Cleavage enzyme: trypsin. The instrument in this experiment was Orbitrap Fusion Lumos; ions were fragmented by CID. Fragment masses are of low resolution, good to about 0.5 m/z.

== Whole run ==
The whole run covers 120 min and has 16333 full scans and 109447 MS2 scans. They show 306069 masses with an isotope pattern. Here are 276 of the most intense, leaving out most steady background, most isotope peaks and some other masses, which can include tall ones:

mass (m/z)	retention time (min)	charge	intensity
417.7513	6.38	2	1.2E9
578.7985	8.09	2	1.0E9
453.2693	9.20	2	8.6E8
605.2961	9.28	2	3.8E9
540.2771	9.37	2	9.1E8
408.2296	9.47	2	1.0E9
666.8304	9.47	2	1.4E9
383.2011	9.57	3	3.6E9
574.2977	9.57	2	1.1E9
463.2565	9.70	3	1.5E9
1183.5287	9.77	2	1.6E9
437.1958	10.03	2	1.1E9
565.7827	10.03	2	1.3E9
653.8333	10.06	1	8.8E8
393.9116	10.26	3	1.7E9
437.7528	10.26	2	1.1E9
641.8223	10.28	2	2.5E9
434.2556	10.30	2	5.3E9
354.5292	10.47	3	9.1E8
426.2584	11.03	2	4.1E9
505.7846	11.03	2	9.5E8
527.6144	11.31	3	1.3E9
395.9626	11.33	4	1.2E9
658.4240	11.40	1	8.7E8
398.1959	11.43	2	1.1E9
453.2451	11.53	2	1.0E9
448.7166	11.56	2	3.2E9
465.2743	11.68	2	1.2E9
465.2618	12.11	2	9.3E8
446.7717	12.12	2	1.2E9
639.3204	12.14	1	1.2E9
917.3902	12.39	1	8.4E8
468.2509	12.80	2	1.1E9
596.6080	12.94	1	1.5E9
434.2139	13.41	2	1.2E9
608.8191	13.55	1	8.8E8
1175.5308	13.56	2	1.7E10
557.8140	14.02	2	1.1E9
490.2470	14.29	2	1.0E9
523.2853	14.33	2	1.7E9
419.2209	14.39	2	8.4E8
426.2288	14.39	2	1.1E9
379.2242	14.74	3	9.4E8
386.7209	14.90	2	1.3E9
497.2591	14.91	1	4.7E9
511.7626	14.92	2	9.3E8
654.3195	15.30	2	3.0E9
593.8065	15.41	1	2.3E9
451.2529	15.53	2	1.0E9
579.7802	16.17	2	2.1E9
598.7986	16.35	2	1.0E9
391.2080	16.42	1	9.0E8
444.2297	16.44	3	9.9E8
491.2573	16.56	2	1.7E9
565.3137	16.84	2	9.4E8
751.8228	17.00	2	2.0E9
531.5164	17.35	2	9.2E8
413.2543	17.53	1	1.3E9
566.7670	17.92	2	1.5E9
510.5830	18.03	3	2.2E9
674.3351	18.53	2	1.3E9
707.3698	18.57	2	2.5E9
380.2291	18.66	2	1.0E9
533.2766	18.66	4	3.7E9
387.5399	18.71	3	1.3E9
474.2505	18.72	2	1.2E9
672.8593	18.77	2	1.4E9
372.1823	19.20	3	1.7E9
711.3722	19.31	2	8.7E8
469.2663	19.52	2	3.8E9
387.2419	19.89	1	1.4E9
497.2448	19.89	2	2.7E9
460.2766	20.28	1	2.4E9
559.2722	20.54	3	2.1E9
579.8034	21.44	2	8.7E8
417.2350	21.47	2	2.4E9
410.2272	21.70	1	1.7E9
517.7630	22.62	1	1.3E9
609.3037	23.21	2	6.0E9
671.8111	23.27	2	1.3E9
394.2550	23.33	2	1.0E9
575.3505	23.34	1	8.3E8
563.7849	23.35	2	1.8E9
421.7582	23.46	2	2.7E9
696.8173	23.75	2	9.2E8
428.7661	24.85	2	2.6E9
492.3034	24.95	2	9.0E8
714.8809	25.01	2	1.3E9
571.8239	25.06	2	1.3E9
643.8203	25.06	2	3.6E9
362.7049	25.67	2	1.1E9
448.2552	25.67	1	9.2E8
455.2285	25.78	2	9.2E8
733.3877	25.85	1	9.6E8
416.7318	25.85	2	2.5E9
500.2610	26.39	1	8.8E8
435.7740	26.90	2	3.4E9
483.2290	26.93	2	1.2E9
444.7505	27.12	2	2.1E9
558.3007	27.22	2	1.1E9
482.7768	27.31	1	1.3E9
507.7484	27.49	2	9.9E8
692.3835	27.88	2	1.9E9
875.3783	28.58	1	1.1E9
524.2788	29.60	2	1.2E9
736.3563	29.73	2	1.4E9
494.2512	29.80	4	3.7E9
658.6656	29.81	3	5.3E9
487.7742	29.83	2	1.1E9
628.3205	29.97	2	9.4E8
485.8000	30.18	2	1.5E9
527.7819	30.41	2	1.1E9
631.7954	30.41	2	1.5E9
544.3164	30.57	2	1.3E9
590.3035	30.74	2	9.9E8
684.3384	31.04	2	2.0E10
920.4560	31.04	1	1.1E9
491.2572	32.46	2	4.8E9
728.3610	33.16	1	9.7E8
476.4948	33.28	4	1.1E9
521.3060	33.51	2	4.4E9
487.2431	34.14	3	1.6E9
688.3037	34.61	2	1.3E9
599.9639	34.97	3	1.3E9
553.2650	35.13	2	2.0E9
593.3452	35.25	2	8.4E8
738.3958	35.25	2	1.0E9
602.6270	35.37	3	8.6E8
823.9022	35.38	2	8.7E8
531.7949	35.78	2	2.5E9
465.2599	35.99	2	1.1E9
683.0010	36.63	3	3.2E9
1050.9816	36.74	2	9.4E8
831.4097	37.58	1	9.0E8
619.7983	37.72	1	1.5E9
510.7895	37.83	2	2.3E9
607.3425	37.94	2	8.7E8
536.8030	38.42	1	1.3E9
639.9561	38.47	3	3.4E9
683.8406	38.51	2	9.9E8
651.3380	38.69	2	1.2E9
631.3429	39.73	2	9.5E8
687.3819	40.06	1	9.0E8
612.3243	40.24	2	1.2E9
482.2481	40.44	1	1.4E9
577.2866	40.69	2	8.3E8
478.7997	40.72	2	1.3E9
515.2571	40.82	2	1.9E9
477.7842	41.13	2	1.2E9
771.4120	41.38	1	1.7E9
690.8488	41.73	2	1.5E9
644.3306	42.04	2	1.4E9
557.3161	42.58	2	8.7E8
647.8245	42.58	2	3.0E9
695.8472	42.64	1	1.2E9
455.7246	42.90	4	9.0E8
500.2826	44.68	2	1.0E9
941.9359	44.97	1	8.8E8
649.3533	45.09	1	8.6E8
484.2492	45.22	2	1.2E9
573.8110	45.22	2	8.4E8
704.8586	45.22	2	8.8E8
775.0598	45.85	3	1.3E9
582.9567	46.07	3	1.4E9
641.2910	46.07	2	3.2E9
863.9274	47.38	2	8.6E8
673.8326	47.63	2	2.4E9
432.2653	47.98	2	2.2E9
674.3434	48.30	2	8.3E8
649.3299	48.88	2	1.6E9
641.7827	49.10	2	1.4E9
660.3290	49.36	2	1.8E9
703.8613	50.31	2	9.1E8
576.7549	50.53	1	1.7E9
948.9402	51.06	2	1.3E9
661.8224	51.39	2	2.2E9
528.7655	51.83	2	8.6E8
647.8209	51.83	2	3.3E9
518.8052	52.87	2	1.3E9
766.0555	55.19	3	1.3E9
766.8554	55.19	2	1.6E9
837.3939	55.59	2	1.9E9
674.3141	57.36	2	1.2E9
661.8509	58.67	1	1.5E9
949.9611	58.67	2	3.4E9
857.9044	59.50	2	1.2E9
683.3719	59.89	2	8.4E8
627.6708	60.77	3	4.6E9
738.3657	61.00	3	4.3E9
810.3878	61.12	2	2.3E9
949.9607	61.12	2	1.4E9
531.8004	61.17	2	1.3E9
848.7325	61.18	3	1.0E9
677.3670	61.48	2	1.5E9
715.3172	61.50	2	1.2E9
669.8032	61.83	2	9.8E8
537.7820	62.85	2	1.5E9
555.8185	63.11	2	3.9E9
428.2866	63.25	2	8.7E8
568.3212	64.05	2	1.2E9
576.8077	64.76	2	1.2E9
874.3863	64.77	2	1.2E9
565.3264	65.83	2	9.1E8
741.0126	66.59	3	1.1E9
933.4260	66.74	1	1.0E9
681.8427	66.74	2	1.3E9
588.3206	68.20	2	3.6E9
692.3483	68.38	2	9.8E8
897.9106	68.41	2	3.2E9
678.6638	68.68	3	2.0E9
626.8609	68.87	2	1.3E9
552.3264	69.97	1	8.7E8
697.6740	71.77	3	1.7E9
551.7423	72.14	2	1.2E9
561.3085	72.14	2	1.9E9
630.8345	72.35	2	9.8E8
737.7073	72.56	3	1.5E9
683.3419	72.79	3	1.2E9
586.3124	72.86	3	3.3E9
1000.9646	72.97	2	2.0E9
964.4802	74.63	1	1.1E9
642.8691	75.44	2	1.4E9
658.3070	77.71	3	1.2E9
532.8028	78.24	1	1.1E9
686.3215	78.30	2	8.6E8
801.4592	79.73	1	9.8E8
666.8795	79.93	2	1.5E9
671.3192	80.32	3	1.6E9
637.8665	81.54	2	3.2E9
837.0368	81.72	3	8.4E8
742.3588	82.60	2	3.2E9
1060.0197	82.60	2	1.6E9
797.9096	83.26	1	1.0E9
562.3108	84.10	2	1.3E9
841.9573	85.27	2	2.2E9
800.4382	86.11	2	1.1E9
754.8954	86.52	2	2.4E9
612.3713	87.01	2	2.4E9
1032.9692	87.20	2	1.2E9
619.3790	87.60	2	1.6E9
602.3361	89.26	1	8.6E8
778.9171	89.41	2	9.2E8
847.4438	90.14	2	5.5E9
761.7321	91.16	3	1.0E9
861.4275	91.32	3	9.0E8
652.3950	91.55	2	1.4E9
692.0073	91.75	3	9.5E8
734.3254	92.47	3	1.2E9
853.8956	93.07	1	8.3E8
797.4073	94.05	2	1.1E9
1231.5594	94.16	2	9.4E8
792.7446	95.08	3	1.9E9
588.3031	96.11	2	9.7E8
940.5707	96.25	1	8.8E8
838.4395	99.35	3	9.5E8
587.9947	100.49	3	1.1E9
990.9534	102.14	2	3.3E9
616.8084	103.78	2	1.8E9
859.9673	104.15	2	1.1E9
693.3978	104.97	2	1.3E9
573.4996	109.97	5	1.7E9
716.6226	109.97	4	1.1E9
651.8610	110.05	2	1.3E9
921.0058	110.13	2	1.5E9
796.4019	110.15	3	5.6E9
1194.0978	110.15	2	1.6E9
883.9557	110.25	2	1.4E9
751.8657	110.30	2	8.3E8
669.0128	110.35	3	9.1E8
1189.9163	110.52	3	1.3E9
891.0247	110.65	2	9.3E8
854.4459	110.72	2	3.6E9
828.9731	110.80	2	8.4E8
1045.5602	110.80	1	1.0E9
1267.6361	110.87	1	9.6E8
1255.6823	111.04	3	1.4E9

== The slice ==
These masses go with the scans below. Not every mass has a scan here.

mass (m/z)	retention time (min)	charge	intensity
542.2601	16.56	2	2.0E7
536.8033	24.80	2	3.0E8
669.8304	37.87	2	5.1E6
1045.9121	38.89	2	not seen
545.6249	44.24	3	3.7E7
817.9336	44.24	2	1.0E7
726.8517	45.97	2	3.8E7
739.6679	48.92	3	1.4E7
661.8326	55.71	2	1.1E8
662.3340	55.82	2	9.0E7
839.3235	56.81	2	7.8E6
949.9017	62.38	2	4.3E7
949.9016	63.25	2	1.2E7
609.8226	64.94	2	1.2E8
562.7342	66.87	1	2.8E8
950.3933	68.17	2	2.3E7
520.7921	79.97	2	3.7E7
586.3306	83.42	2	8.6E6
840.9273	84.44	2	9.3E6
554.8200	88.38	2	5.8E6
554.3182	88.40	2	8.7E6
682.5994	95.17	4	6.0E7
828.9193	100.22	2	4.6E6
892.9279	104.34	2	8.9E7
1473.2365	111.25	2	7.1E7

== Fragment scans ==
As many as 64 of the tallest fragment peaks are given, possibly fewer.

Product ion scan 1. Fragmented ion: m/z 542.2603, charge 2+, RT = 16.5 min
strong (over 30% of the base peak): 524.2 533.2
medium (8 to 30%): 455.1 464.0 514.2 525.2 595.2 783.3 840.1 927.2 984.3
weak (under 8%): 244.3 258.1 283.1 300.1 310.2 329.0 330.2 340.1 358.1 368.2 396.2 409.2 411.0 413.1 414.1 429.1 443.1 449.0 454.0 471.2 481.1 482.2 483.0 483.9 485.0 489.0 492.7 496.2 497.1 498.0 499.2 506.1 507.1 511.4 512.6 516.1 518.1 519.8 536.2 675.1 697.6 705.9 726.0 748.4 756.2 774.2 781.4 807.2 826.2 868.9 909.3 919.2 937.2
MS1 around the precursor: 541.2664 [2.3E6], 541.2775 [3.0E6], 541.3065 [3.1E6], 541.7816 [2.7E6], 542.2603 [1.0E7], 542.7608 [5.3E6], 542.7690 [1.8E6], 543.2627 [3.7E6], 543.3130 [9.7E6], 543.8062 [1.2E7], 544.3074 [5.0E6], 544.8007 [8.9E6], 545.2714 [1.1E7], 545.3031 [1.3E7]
Matches: {"VGSGGMADVYK": 0.99}
What each peak is:
b_4-H2O: 283.1
y_2: 310.2
b_5: 358.1
y_3: 409.2
y_9-H2O++: 455.1
y_9++: 464.0
b_6-H2O: 471.2
b_6: 489.0
y_10++: 492.7
y_4-H2O: 506.1
y_4: 524.2
p-H2O++: 533.2
y_5: 595.2
b_8: 675.1
b_9-H2O: 756.2
b_9: 774.2
y_7: 783.3
y_8: 840.1
y_9: 927.2
b_10: 937.2
y_10: 984.3

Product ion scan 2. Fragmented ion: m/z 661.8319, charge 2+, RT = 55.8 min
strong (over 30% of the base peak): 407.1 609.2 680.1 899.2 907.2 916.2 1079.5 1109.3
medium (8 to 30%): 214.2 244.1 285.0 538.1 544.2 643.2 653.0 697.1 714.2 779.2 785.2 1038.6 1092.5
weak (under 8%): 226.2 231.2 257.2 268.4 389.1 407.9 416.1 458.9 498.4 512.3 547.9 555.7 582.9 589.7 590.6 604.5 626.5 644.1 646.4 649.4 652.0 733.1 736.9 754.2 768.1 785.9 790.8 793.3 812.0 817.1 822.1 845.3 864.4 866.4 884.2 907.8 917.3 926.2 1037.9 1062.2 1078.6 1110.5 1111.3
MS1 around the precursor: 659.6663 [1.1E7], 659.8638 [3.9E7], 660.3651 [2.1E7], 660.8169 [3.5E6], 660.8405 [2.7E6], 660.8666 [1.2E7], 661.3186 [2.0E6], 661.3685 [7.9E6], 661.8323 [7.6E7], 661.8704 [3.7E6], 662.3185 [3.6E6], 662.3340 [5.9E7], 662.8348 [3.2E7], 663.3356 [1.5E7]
Matches: {"NVAMQVAAMYPK": 0.99}
What each peak is:
b_2: 214.2
y_2: 244.1
b_3: 285.0
y_3-H2O: 389.1
y_3: 407.1
b_4: 416.1
y_4: 538.1
b_5: 544.2
y_5: 609.2
b_6: 643.2
b_6 M+1: 644.1
p-H2O++: 653.0
y_6: 680.1
b_7-NH3: 697.1
b_7: 714.2
y_7: 779.2
b_8: 785.2
b_9-NH3: 899.2
y_8: 907.2
b_9: 916.2
b_9 M+1: 917.3
y_9: 1038.6
b_10: 1079.5
y_10-NH3: 1092.5
y_10: 1109.3
y_10 M+1: 1110.5

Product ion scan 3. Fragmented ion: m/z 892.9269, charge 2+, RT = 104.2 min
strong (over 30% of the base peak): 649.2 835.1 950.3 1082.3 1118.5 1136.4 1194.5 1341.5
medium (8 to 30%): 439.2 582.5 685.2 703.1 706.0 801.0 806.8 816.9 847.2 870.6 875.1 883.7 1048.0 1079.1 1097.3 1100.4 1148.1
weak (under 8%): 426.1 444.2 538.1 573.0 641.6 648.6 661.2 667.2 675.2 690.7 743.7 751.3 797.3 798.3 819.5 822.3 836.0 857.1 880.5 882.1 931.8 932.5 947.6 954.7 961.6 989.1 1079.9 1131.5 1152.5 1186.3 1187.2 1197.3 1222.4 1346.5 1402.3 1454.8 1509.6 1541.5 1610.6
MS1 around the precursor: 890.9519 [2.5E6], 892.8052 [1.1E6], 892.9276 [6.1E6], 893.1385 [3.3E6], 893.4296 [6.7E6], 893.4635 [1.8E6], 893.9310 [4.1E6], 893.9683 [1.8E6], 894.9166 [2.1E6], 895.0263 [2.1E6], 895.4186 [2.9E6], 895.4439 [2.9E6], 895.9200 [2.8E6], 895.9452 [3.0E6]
Matches: {"TAASLFDEDWPIYTR": 0.99}
What each peak is:
b_5-H2O: 426.1
y_3: 439.2
b_5: 444.2
y_5: 649.2
b_7: 706.0
y_13++: 806.8
y_6 or b_8: 835.1
p-H2O++: 883.7
y_7 or b_9: 950.3
y_8: 1079.1
b_10-H2O: 1118.5
b_10: 1136.4
y_9: 1194.5
y_10: 1341.5
b_12: 1346.5
b_13: 1509.6
y_12: 1541.5
b_14: 1610.6

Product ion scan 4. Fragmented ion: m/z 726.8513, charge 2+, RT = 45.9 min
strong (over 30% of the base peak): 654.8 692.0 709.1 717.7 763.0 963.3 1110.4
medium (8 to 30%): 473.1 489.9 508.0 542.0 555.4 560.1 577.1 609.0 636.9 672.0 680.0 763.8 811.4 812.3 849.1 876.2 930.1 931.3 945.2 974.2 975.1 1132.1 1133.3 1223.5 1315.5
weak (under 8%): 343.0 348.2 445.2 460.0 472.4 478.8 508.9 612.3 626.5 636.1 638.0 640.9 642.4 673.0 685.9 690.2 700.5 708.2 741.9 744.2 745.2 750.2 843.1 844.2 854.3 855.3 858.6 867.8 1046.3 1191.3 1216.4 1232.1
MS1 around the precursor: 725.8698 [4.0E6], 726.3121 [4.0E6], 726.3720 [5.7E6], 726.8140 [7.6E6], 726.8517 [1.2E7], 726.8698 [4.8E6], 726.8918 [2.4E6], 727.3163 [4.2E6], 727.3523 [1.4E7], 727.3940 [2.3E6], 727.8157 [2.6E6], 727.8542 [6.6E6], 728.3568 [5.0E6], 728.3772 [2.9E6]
Matches: {"QTIFSIADNDSNK": 0.99}
What each peak is:
b_3: 343.0
y_3: 348.2
b_4-NH3: 473.1
b_4: 489.9
y_10++: 555.4
b_5-NH3: 560.1
y_5 or b_5: 577.1
y_11++: 612.3
b_6: 690.2
y_6: 692.0
p-H2O++: 717.7
b_7-NH3: 744.2
y_7: 763.0
y_8 or b_8: 876.2
y_9-H2O: 945.2
y_9: 963.3
y_10: 1110.4
y_11: 1223.5

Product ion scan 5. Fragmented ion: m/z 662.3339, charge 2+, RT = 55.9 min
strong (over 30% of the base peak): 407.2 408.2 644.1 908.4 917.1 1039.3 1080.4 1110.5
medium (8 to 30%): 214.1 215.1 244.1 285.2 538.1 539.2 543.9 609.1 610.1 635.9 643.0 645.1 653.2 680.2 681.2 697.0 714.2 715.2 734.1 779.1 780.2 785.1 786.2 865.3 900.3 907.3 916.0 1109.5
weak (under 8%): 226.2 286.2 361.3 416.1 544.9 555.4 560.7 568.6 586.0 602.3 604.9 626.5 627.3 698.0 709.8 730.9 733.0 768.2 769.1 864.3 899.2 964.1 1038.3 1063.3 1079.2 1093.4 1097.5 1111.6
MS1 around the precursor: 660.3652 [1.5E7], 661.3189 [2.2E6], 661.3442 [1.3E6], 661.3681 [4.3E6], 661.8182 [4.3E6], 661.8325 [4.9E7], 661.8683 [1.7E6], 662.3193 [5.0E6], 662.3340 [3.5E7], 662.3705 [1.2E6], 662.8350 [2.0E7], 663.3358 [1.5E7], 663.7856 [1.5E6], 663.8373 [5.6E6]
Compared with scan 2, this peptide measures about 1.00 Da heavier. Shared peaks include that scan's b_2, b_3, b_4, y_2, y_3, y_4, y_5 and y_6.
Matches: {"NVAMQ[Deamidated]VAAMYPK": 0.50, "NVAMQVAAMYPK picked at isotope +1": 0.35}
What each peak is under the best match:
b_2: 214.1
y_2: 244.1
b_3: 285.2
y_3: 407.2
b_4: 416.1
y_4: 538.1
y_5: 609.1
b_6-NH3: 627.3
b_6: 644.1
b_6 M+1: 645.1
p-H2O++: 653.2
y_6: 680.2
b_8-H2O: 768.2
b_8: 786.2
b_9-H2O: 899.2
b_9-NH3: 900.3
y_8: 908.4
y_9: 1039.3
b_10-NH3: 1063.3
b_10: 1080.4
y_10-NH3: 1093.4
y_10: 1110.5
y_10 M+1: 1111.6

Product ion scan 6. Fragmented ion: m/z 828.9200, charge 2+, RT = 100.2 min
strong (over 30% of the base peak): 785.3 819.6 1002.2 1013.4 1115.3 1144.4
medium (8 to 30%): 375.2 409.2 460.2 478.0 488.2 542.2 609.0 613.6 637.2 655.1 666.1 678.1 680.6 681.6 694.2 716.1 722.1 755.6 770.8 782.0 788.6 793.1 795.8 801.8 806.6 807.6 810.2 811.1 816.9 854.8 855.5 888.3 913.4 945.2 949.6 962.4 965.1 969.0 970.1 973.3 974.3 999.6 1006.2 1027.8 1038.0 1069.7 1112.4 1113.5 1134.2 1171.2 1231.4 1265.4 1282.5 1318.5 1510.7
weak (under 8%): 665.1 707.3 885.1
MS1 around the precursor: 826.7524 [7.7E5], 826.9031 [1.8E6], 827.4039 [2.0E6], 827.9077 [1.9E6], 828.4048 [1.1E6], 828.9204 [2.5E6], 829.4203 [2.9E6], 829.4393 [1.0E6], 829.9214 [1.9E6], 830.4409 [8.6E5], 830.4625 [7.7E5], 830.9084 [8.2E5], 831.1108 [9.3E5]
Matches: {"QPLSSMC[Nethylmaleimide]PSIILDK": 0.99}
What each peak is:
y_3: 375.2
y_4: 488.2
y_12-H2O++: 707.3
y_7: 785.3
p-H2O++: 819.6
y_8: 1013.4
y_9: 1144.4
y_10: 1231.4
b_11-NH3: 1265.4
b_11: 1282.5
y_11: 1318.5
b_13 or y_13-H2O: 1510.7

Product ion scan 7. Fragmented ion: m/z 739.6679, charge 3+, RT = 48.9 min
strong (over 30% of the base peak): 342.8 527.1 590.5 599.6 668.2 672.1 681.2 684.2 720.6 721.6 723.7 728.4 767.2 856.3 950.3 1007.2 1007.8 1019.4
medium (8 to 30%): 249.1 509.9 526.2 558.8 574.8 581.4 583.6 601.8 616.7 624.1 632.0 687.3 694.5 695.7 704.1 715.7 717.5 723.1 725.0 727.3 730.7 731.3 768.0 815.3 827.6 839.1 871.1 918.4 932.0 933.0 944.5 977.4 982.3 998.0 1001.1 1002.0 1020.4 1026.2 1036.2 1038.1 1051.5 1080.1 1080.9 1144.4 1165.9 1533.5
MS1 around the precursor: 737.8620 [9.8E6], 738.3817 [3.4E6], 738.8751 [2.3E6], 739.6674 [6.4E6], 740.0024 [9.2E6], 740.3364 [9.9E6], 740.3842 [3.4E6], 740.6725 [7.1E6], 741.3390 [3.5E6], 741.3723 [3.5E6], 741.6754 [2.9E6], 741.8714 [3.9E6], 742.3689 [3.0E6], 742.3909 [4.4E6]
Matches: {"EREGSPMYTFYDGPPTANGK": 0.90}
What each peak is:
y_7++: 342.8
y_10++: 509.9
b_9++: 526.2
y_11-H2O++: 574.8
y_11++: 583.6
b_10++: 599.6
b_11++: 681.2
y_7: 684.2
y_13++: 715.7
b_13++: 767.2
y_9: 856.3
b_8 or b_17++: 950.3
b_18++: 1007.2
y_10: 1019.4
y_10 M+1: 1020.4
b_19++: 1036.2
b_9: 1051.5
b_13: 1533.5

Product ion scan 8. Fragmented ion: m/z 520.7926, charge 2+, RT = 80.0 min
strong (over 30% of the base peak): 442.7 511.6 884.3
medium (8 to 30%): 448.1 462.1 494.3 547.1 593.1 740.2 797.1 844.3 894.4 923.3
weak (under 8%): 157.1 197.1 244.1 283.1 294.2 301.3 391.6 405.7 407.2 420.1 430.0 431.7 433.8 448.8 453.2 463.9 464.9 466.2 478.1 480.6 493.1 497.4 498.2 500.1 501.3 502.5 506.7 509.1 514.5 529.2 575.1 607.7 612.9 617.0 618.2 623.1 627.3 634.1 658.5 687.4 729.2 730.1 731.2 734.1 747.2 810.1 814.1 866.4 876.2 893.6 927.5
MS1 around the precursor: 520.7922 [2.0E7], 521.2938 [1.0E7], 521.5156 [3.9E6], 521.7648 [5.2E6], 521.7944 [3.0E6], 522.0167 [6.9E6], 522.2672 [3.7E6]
Matches: {"GVSGFVSLFK": 0.99}
What each peak is:
b_2: 157.1
b_3: 244.1
b_4-H2O: 283.1
y_2: 294.2
y_3: 407.2
a_5: 420.1
b_5-H2O: 430.0
y_8++: 442.7
b_5: 448.1
y_4: 494.3
p-H2O++: 511.6
b_6-H2O: 529.2
b_6: 547.1
y_5: 593.1
b_7: 634.1
b_8-H2O: 729.2
y_6: 740.2
b_8: 747.2
y_7: 797.1
b_9-H2O: 876.2
y_8: 884.3
b_9: 894.4

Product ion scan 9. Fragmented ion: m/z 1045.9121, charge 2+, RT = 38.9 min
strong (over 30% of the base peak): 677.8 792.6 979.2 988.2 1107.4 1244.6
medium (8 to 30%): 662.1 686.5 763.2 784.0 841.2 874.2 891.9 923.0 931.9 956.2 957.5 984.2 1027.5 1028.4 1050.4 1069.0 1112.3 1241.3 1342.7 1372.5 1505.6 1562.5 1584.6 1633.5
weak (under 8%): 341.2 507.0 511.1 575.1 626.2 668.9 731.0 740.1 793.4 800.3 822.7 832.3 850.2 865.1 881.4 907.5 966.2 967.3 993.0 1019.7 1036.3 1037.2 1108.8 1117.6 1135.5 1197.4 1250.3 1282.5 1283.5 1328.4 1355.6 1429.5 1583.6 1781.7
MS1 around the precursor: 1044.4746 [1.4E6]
Matches: {"DC[Nethylmaleimide]YPDQHGASETSC[Nethylmaleimide]TAR": 0.99}
What each peak is:
b_3: 507.0
y_4: 575.1
y_5: 662.1
y_12-H2O++: 677.8
y_12++: 686.5
y_6: 763.2
y_14-H2O++: 784.0
y_14++: 792.6
y_7-H2O or y_15++: 874.2
a_7: 956.2
b_7-H2O: 966.2
y_8: 979.2
b_7: 984.2
y_16++: 988.2
y_9: 1050.4
y_10: 1107.4
b_9: 1112.3
y_11: 1244.6
b_11: 1328.4
y_12-NH3: 1355.6
y_12: 1372.5
b_12: 1429.5
y_14: 1584.6

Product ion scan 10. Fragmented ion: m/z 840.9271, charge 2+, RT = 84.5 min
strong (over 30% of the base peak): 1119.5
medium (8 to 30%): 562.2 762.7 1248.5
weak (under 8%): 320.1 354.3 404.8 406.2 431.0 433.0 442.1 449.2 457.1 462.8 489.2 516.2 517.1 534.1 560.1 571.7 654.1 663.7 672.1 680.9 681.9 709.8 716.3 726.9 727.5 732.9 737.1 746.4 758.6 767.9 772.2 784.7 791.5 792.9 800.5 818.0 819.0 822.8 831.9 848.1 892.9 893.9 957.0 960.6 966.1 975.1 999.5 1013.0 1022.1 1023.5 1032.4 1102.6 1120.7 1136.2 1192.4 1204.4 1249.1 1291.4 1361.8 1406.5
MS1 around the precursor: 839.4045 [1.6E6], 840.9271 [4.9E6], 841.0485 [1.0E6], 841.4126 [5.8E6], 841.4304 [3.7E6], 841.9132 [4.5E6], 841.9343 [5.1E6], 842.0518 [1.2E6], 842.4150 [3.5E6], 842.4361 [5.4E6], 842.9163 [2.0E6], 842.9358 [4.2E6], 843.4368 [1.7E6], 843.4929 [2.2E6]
Matches: {"GVYLEPGEVFISDGAK": 0.98}
What each peak is:
b_3: 320.1
b_4: 433.0
a_5: 534.1
y_11++: 560.1
b_5: 562.2
b_7: 716.3
y_14++: 762.7
p-H2O++: 831.9
y_11: 1119.5
b_11: 1204.4
y_12: 1248.5
b_12: 1291.4
b_13: 1406.5

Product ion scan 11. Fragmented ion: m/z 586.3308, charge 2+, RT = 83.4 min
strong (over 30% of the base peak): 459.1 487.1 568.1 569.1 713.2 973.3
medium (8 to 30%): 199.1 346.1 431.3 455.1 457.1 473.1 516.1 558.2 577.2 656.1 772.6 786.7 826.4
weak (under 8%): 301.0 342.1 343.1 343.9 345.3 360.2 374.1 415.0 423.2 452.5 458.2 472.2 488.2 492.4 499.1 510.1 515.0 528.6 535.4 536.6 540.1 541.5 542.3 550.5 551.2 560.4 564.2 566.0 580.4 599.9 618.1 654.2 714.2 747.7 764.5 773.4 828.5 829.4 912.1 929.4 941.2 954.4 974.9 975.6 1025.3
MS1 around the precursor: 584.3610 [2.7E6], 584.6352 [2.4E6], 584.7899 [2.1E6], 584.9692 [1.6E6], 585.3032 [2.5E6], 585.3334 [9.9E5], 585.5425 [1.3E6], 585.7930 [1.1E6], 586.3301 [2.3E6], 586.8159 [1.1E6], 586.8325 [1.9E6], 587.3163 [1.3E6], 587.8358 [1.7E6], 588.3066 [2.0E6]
Matches: {"VVFLGPC[Nethylmaleimide]IAK": 0.99}
What each peak is:
b_2: 199.1
b_3: 346.1
a_4: 431.3
b_4: 459.1
y_8++: 487.1
b_5: 516.1
p-H2O++: 577.2
y_5: 656.1
y_6: 713.2
y_6 M+1: 714.2
y_7: 826.4
b_8: 954.4
y_8: 973.3
b_9: 1025.3

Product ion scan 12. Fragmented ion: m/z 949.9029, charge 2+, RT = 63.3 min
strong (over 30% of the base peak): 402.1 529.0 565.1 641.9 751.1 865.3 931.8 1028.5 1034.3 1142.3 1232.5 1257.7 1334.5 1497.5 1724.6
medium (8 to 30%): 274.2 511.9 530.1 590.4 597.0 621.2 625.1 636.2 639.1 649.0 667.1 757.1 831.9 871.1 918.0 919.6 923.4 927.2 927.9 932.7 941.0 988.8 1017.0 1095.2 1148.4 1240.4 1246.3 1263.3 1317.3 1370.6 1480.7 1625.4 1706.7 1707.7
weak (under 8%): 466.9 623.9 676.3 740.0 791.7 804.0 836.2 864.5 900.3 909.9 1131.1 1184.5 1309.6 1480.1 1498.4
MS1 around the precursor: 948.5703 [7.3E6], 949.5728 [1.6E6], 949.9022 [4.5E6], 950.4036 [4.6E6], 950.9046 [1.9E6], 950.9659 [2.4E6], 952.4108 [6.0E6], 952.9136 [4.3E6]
Matches: {"C[Nethylmaleimide]NGEIDNYNDAYQVR": 0.99}
What each peak is:
y_2: 274.2
y_3: 402.1
b_4-NH3: 511.9
b_4: 529.0
b_4 M+1: 530.1
y_4: 565.1
b_5-H2O: 623.9
b_5-NH3: 625.1
y_5: 636.2
b_5: 641.9
b_6-NH3: 740.0
y_6: 751.1
b_6: 757.1
y_14++: 836.2
y_7: 865.3
b_7: 871.1
p-H2O++: 941.0
y_8: 1028.5
b_8: 1034.3
b_9-NH3: 1131.1
y_9: 1142.3
b_9: 1148.4
y_10-NH3: 1240.4
b_10-NH3: 1246.3
y_10: 1257.7
b_10: 1263.3
b_11-NH3: 1317.3
b_11: 1334.5
y_11: 1370.6
b_12: 1497.5
b_12 M+1: 1498.4
b_13: 1625.4
b_14-H2O: 1706.7
b_14-H2O M+1: 1707.7
b_14: 1724.6

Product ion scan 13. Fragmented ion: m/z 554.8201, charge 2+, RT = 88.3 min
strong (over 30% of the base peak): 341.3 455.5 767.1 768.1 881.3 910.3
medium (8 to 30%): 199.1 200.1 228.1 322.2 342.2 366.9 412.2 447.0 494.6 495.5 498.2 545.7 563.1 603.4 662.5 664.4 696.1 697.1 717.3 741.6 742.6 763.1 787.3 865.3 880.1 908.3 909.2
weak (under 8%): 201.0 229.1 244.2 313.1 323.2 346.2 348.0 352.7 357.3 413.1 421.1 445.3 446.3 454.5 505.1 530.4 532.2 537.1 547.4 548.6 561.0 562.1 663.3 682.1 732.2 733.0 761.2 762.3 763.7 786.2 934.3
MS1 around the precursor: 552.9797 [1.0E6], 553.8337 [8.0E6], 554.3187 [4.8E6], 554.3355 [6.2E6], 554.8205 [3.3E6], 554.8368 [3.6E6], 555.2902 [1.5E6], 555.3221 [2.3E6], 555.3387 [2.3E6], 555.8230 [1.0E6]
Matches: {"NLIAFQVFR picked at isotope +1": 0.95}
What each peak is:
a_2: 200.1
b_2: 228.1
a_3: 313.1
y_2: 322.2
b_3: 341.3
b_4: 412.2
y_3: 421.1
y_4-NH3: 532.2
y_5: 696.1
y_6: 767.1
b_7: 786.2

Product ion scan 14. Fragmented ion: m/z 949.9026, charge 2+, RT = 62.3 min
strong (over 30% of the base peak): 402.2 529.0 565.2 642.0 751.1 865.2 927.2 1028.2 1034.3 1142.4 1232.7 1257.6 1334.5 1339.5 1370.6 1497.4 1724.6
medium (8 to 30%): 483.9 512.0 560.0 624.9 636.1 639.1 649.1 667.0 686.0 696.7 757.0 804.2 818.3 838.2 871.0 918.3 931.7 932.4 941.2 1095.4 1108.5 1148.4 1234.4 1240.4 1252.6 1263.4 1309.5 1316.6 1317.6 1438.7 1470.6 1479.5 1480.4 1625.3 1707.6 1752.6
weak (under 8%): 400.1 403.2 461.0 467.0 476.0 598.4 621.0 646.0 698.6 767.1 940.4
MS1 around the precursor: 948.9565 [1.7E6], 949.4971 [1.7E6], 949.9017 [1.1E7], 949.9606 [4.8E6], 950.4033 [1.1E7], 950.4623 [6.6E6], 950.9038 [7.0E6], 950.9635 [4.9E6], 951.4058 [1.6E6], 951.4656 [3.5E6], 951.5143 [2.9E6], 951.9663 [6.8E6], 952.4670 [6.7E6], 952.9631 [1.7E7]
The same precursor as scan 12. The peaks in common include scan 12's y_4, y_5, y_6, y_7, y_8, y_9, y_10 and y_11.
Matches: {"C[Nethylmaleimide]NGEIDNYNDAYQVR": 0.99}
What each peak is:
b_3: 400.1
y_3: 402.2
y_3 M+1: 403.2
b_4-NH3: 512.0
b_4: 529.0
y_4: 565.2
b_5-NH3: 624.9
y_5: 636.1
b_5: 642.0
y_11++: 686.0
y_6: 751.1
b_6: 757.0
y_7: 865.2
b_7: 871.0
y_8: 1028.2
b_8: 1034.3
y_9: 1142.4
b_9: 1148.4
y_10-NH3: 1240.4
y_10: 1257.6
b_10: 1263.4
b_11: 1334.5
y_11: 1370.6
b_12-H2O: 1479.5
b_12-NH3: 1480.4
b_12: 1497.4
b_13: 1625.3
b_14-NH3: 1707.6
b_14: 1724.6

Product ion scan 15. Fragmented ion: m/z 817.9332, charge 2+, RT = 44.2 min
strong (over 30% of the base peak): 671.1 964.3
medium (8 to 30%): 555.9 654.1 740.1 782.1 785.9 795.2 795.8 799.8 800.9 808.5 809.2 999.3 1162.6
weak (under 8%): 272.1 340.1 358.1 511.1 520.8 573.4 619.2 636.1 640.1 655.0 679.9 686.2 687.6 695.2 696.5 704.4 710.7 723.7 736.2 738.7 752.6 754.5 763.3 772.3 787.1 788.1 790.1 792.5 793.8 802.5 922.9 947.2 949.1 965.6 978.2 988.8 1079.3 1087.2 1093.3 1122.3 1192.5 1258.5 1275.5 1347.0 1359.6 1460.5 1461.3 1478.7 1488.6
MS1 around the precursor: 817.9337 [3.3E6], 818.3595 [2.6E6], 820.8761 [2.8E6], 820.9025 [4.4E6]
Matches: {"RGQTLDSLQYLANR": 0.99}
What each peak is:
b_5: 555.9
y_5-NH3: 619.2
y_5: 636.1
b_6-NH3: 654.1
b_6-NH3 M+1: 655.0
b_6: 671.1
b_7-H2O or y_13++: 740.1
p-H2O++: 808.5
y_8: 964.3
b_9: 999.3
y_9: 1079.3
b_10: 1162.6
y_10: 1192.5
b_11-NH3: 1258.5
y_13: 1478.7

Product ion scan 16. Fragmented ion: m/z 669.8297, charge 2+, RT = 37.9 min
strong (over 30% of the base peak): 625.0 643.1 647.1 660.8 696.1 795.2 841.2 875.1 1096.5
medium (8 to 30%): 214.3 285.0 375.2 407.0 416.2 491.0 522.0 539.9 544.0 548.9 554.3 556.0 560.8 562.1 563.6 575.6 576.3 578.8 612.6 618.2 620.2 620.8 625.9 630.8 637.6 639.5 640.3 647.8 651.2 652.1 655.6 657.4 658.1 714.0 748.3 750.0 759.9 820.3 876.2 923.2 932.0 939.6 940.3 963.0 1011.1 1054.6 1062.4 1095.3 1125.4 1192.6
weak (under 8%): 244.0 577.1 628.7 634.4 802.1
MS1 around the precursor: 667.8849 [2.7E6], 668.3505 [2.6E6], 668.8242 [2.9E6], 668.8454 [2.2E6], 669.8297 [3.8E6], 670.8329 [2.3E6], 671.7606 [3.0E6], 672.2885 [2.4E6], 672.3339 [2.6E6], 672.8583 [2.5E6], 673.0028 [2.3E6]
Relative to scan 2, the neutral mass is about 16.00 Da heavier. Recurring here: scan 2's b_3, b_4, b_5, b_6, b_7, y_2 and y_3. Shifted by that mass: scan 2's b_10 to 1095.3, y_5 to 625.0, y_6 to 696.1, y_7 to 795.2, y_8 to 923.2.
Matches: {"NVAMQVAAM[Oxidation]YPK": 0.99}
What each peak is:
y_2: 244.0
b_3: 285.0
y_3: 407.0
b_4: 416.2
b_5: 544.0
y_11++: 612.6
y_5: 625.0
y_5 M+1: 625.9
b_6: 643.1
p-H2O++: 660.8
y_6: 696.1
b_7: 714.0
y_7: 795.2
y_8: 923.2
b_10: 1095.3
y_10: 1125.4

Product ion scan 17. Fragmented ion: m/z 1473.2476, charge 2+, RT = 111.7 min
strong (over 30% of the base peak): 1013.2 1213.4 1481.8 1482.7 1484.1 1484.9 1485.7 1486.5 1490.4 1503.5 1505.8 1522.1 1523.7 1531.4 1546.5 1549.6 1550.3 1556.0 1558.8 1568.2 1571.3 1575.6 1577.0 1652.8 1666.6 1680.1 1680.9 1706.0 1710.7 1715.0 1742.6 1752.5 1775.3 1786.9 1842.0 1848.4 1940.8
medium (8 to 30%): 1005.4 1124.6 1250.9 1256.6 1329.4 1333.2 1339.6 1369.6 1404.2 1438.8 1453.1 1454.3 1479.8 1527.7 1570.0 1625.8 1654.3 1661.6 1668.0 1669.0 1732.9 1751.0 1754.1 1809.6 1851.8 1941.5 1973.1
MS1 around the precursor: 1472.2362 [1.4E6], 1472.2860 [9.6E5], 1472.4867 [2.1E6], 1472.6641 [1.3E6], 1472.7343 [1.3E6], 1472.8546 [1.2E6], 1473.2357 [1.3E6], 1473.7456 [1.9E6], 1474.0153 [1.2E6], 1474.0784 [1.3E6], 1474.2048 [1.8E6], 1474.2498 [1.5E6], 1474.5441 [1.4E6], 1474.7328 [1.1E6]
Matches: {"LSVYISGADVVVNTASGVSLAFDGDSFVR": 0.85}
What each peak is:
b_10: 1005.4
y_9: 1013.2
y_11: 1213.4
y_13: 1369.6
y_15: 1527.7
b_18: 1732.9
y_17: 1742.6
y_18: 1842.0
y_19: 1940.8

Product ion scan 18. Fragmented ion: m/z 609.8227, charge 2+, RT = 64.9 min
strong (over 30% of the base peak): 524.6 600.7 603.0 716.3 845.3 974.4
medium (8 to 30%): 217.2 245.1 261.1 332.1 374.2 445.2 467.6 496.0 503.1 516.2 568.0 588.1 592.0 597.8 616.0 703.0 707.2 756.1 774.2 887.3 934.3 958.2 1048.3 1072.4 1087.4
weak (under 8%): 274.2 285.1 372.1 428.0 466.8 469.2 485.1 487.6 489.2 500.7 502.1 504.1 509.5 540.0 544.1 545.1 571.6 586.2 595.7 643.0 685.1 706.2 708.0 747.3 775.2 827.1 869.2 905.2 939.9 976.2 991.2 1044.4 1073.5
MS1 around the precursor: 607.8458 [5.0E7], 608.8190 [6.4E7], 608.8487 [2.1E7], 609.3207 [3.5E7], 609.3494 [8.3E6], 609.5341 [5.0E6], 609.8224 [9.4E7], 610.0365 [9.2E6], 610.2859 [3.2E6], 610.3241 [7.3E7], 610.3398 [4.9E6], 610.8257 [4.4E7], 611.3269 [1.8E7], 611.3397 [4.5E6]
Matches: {"MLEELSALANK": 0.99}
What each peak is:
a_2: 217.2
b_2: 245.1
y_2: 261.1
y_3: 332.1
b_3: 374.2
y_4-NH3: 428.0
y_4: 445.2
b_4-H2O: 485.1
y_9++: 487.6
b_4: 503.1
b_4 M+1: 504.1
y_5: 516.2
y_10++: 544.1
y_6-NH3: 586.2
p-H2O++: 600.7
y_6: 603.0
b_5: 616.0
b_6-H2O: 685.1
b_6: 703.0
y_7: 716.3
b_7-H2O: 756.1
b_7: 774.2
b_7 M+1: 775.2
y_8: 845.3
b_8-H2O: 869.2
b_8: 887.3
b_9: 958.2
y_9: 974.4
a_10: 1044.4
b_10: 1072.4
b_10 M+1: 1073.5
y_10: 1087.4

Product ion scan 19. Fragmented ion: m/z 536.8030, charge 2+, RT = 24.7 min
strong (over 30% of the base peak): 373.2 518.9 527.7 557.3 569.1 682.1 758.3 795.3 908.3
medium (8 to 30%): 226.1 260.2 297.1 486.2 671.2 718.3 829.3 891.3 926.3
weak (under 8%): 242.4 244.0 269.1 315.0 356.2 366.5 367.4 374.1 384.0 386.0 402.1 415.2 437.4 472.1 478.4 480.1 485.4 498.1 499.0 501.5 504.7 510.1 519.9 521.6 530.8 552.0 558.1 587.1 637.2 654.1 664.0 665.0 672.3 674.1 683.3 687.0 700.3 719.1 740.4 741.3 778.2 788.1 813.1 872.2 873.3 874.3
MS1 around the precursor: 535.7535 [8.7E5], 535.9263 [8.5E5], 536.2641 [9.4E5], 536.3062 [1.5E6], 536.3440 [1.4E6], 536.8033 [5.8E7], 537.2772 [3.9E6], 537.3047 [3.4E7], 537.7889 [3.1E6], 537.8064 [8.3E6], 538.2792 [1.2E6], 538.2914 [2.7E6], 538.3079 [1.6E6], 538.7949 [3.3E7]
Matches: {"ENASNAILIK": 0.99}
What each peak is:
b_2-H2O: 226.1
b_2: 244.0
y_2: 260.2
b_3-H2O: 297.1
b_3: 315.0
y_3: 373.2
b_4-H2O: 384.0
y_8++: 415.2
y_4: 486.2
b_5-H2O: 498.1
p-H2O++: 527.7
y_5: 557.3
y_5 M+1: 558.1
b_6-H2O: 569.1
y_6: 671.2
y_6 M+1: 672.3
b_7-H2O: 682.1
b_7: 700.3
y_7: 758.3
b_8-H2O: 795.3
b_8: 813.1
y_8: 829.3
b_9-H2O: 908.3
b_9: 926.3

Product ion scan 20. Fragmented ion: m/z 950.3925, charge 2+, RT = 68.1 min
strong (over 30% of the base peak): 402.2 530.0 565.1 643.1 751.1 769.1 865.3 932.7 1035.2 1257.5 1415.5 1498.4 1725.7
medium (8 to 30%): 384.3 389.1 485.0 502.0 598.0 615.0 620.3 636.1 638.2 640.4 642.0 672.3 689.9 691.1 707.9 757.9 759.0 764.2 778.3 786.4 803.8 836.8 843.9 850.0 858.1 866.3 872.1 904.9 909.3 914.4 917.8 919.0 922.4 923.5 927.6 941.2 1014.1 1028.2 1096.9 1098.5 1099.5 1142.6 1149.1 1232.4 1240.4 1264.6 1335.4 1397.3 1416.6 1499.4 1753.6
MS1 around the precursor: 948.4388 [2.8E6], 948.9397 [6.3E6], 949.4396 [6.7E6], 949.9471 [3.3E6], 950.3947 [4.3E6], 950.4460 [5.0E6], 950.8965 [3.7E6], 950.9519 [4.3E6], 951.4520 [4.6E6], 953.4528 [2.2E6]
Relative to scan 12, the neutral mass is about 0.98 Da heavier. The peaks in common include scan 12's y_3, y_4, y_5, y_6, y_7, y_8, y_9 and y_10.
Matches: {"C[Nethylmaleimide]N[Deamidated]GEIDNYNDAYQVR": 0.95}
What each peak is:
y_3: 402.2
a_4: 502.0
b_4: 530.0
y_4: 565.1
y_5: 636.1
b_5: 643.1
y_6: 751.1
y_7: 865.3
y_7 M+1: 866.3
b_7: 872.1
p-H2O++: 941.2
y_8: 1028.2
b_8: 1035.2
y_9: 1142.6
y_10-NH3: 1240.4
y_10: 1257.5
b_11: 1335.4
b_12: 1498.4
b_12 M+1: 1499.4
b_14: 1725.7

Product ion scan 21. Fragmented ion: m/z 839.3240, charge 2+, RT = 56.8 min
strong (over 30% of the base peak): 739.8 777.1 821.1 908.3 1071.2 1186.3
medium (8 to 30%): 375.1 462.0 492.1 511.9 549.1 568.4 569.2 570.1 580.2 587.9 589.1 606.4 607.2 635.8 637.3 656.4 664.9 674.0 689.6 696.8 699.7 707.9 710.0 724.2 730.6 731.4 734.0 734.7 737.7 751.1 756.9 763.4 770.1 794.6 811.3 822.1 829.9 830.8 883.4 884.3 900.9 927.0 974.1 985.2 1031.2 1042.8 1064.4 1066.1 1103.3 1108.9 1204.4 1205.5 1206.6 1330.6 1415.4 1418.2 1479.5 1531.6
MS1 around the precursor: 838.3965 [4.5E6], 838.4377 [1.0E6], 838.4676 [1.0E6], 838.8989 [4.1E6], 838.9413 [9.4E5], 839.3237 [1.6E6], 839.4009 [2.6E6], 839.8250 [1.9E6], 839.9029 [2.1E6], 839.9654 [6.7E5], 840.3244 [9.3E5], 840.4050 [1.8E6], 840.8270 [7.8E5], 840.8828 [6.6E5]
Matches: {"FDNDDYMC[Nethylmaleimide]SSDLK": 0.99}
What each peak is:
y_3: 375.1
y_4: 462.0
b_4: 492.1
y_5: 549.1
b_5: 607.2
b_6: 770.1
y_6: 777.1
y_7: 908.3
y_8: 1071.2
y_9: 1186.3
y_11: 1415.4
b_11: 1418.2

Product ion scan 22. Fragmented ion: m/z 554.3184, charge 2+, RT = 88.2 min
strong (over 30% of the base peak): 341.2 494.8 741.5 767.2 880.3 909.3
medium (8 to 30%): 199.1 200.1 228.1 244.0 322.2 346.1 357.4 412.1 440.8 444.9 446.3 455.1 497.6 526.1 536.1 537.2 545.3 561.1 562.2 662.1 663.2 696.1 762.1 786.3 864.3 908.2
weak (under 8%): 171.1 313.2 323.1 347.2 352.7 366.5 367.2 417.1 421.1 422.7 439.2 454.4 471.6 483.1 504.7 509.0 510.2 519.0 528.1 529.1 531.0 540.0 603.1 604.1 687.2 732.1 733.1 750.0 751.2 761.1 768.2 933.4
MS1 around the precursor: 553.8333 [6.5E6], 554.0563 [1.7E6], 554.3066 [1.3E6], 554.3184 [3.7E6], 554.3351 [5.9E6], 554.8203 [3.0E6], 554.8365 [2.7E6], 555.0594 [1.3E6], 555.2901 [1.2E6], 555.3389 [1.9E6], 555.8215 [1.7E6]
Matches: {"NLIAFQVFR": 0.99}
What each peak is:
b_2: 228.1
a_3: 313.2
y_2: 322.2
b_3: 341.2
b_4: 412.1
y_3: 421.1
y_7++: 440.8
p-H2O++: 545.3
b_6: 687.2
y_5: 696.1
y_6: 767.2
b_7: 786.3
y_7: 880.3
b_8: 933.4

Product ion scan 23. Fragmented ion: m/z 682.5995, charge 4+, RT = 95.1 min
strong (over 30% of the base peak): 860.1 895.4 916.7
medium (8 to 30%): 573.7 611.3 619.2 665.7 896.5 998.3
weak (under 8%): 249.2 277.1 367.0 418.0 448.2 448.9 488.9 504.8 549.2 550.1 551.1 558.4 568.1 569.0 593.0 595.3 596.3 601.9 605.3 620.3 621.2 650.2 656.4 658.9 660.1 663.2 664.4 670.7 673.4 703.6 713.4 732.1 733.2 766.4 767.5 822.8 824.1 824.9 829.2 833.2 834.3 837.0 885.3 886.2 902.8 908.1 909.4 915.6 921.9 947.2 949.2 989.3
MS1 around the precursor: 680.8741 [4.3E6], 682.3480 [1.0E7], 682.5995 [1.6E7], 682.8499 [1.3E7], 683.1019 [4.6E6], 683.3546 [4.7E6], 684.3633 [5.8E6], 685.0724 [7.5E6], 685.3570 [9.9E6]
Matches: {"TGAAFSTGHIPHGC[Nethylmaleimide]ANAIYLPYVIK picked at isotope +1": 0.90}
What each peak is:
y_8++: 504.8
b_17+++: 573.7
b_18+++: 611.3
y_5: 619.2
y_5 M+1: 620.3
b_19+++: 665.7
b_17++: 860.1
y_7: 895.4
y_7 M+1: 896.5
b_18++: 916.7
b_19++: 998.3

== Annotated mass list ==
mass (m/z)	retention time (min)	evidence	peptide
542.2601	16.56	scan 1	VGSGGMADVYK
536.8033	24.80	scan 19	ENASNAILIK
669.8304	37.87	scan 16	NVAMQVAAM[Oxidation]YPK
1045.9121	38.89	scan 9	DC[Nethylmaleimide]YPDQHGASETSC[Nethylmaleimide]TAR
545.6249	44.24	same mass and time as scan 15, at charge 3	RGQTLDSLQYLANR
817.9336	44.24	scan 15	RGQTLDSLQYLANR
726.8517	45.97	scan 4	QTIFSIADNDSNK
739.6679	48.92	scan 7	EREGSPMYTFYDGPPTANGK
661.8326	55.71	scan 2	NVAMQVAAMYPK
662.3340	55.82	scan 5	NVAMQ[Deamidated]VAAMYPK (uncertain)
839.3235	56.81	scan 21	FDNDDYMC[Nethylmaleimide]SSDLK
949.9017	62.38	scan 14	C[Nethylmaleimide]NGEIDNYNDAYQVR
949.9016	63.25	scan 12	C[Nethylmaleimide]NGEIDNYNDAYQVR
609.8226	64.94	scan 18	MLEELSALANK
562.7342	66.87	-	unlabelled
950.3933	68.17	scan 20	C[Nethylmaleimide]N[Deamidated]GEIDNYNDAYQVR
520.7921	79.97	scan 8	GVSGFVSLFK
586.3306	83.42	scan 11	VVFLGPC[Nethylmaleimide]IAK
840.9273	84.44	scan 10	GVYLEPGEVFISDGAK
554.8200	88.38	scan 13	NLIAFQVFR picked at isotope +1
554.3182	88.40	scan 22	NLIAFQVFR
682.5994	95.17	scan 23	TGAAFSTGHIPHGC[Nethylmaleimide]ANAIYLPYVIK picked at isotope +1
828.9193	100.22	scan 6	QPLSSMC[Nethylmaleimide]PSIILDK
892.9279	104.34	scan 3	TAASLFDEDWPIYTR
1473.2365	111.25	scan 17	LSVYISGADVVVNTASGVSLAFDGDSFVR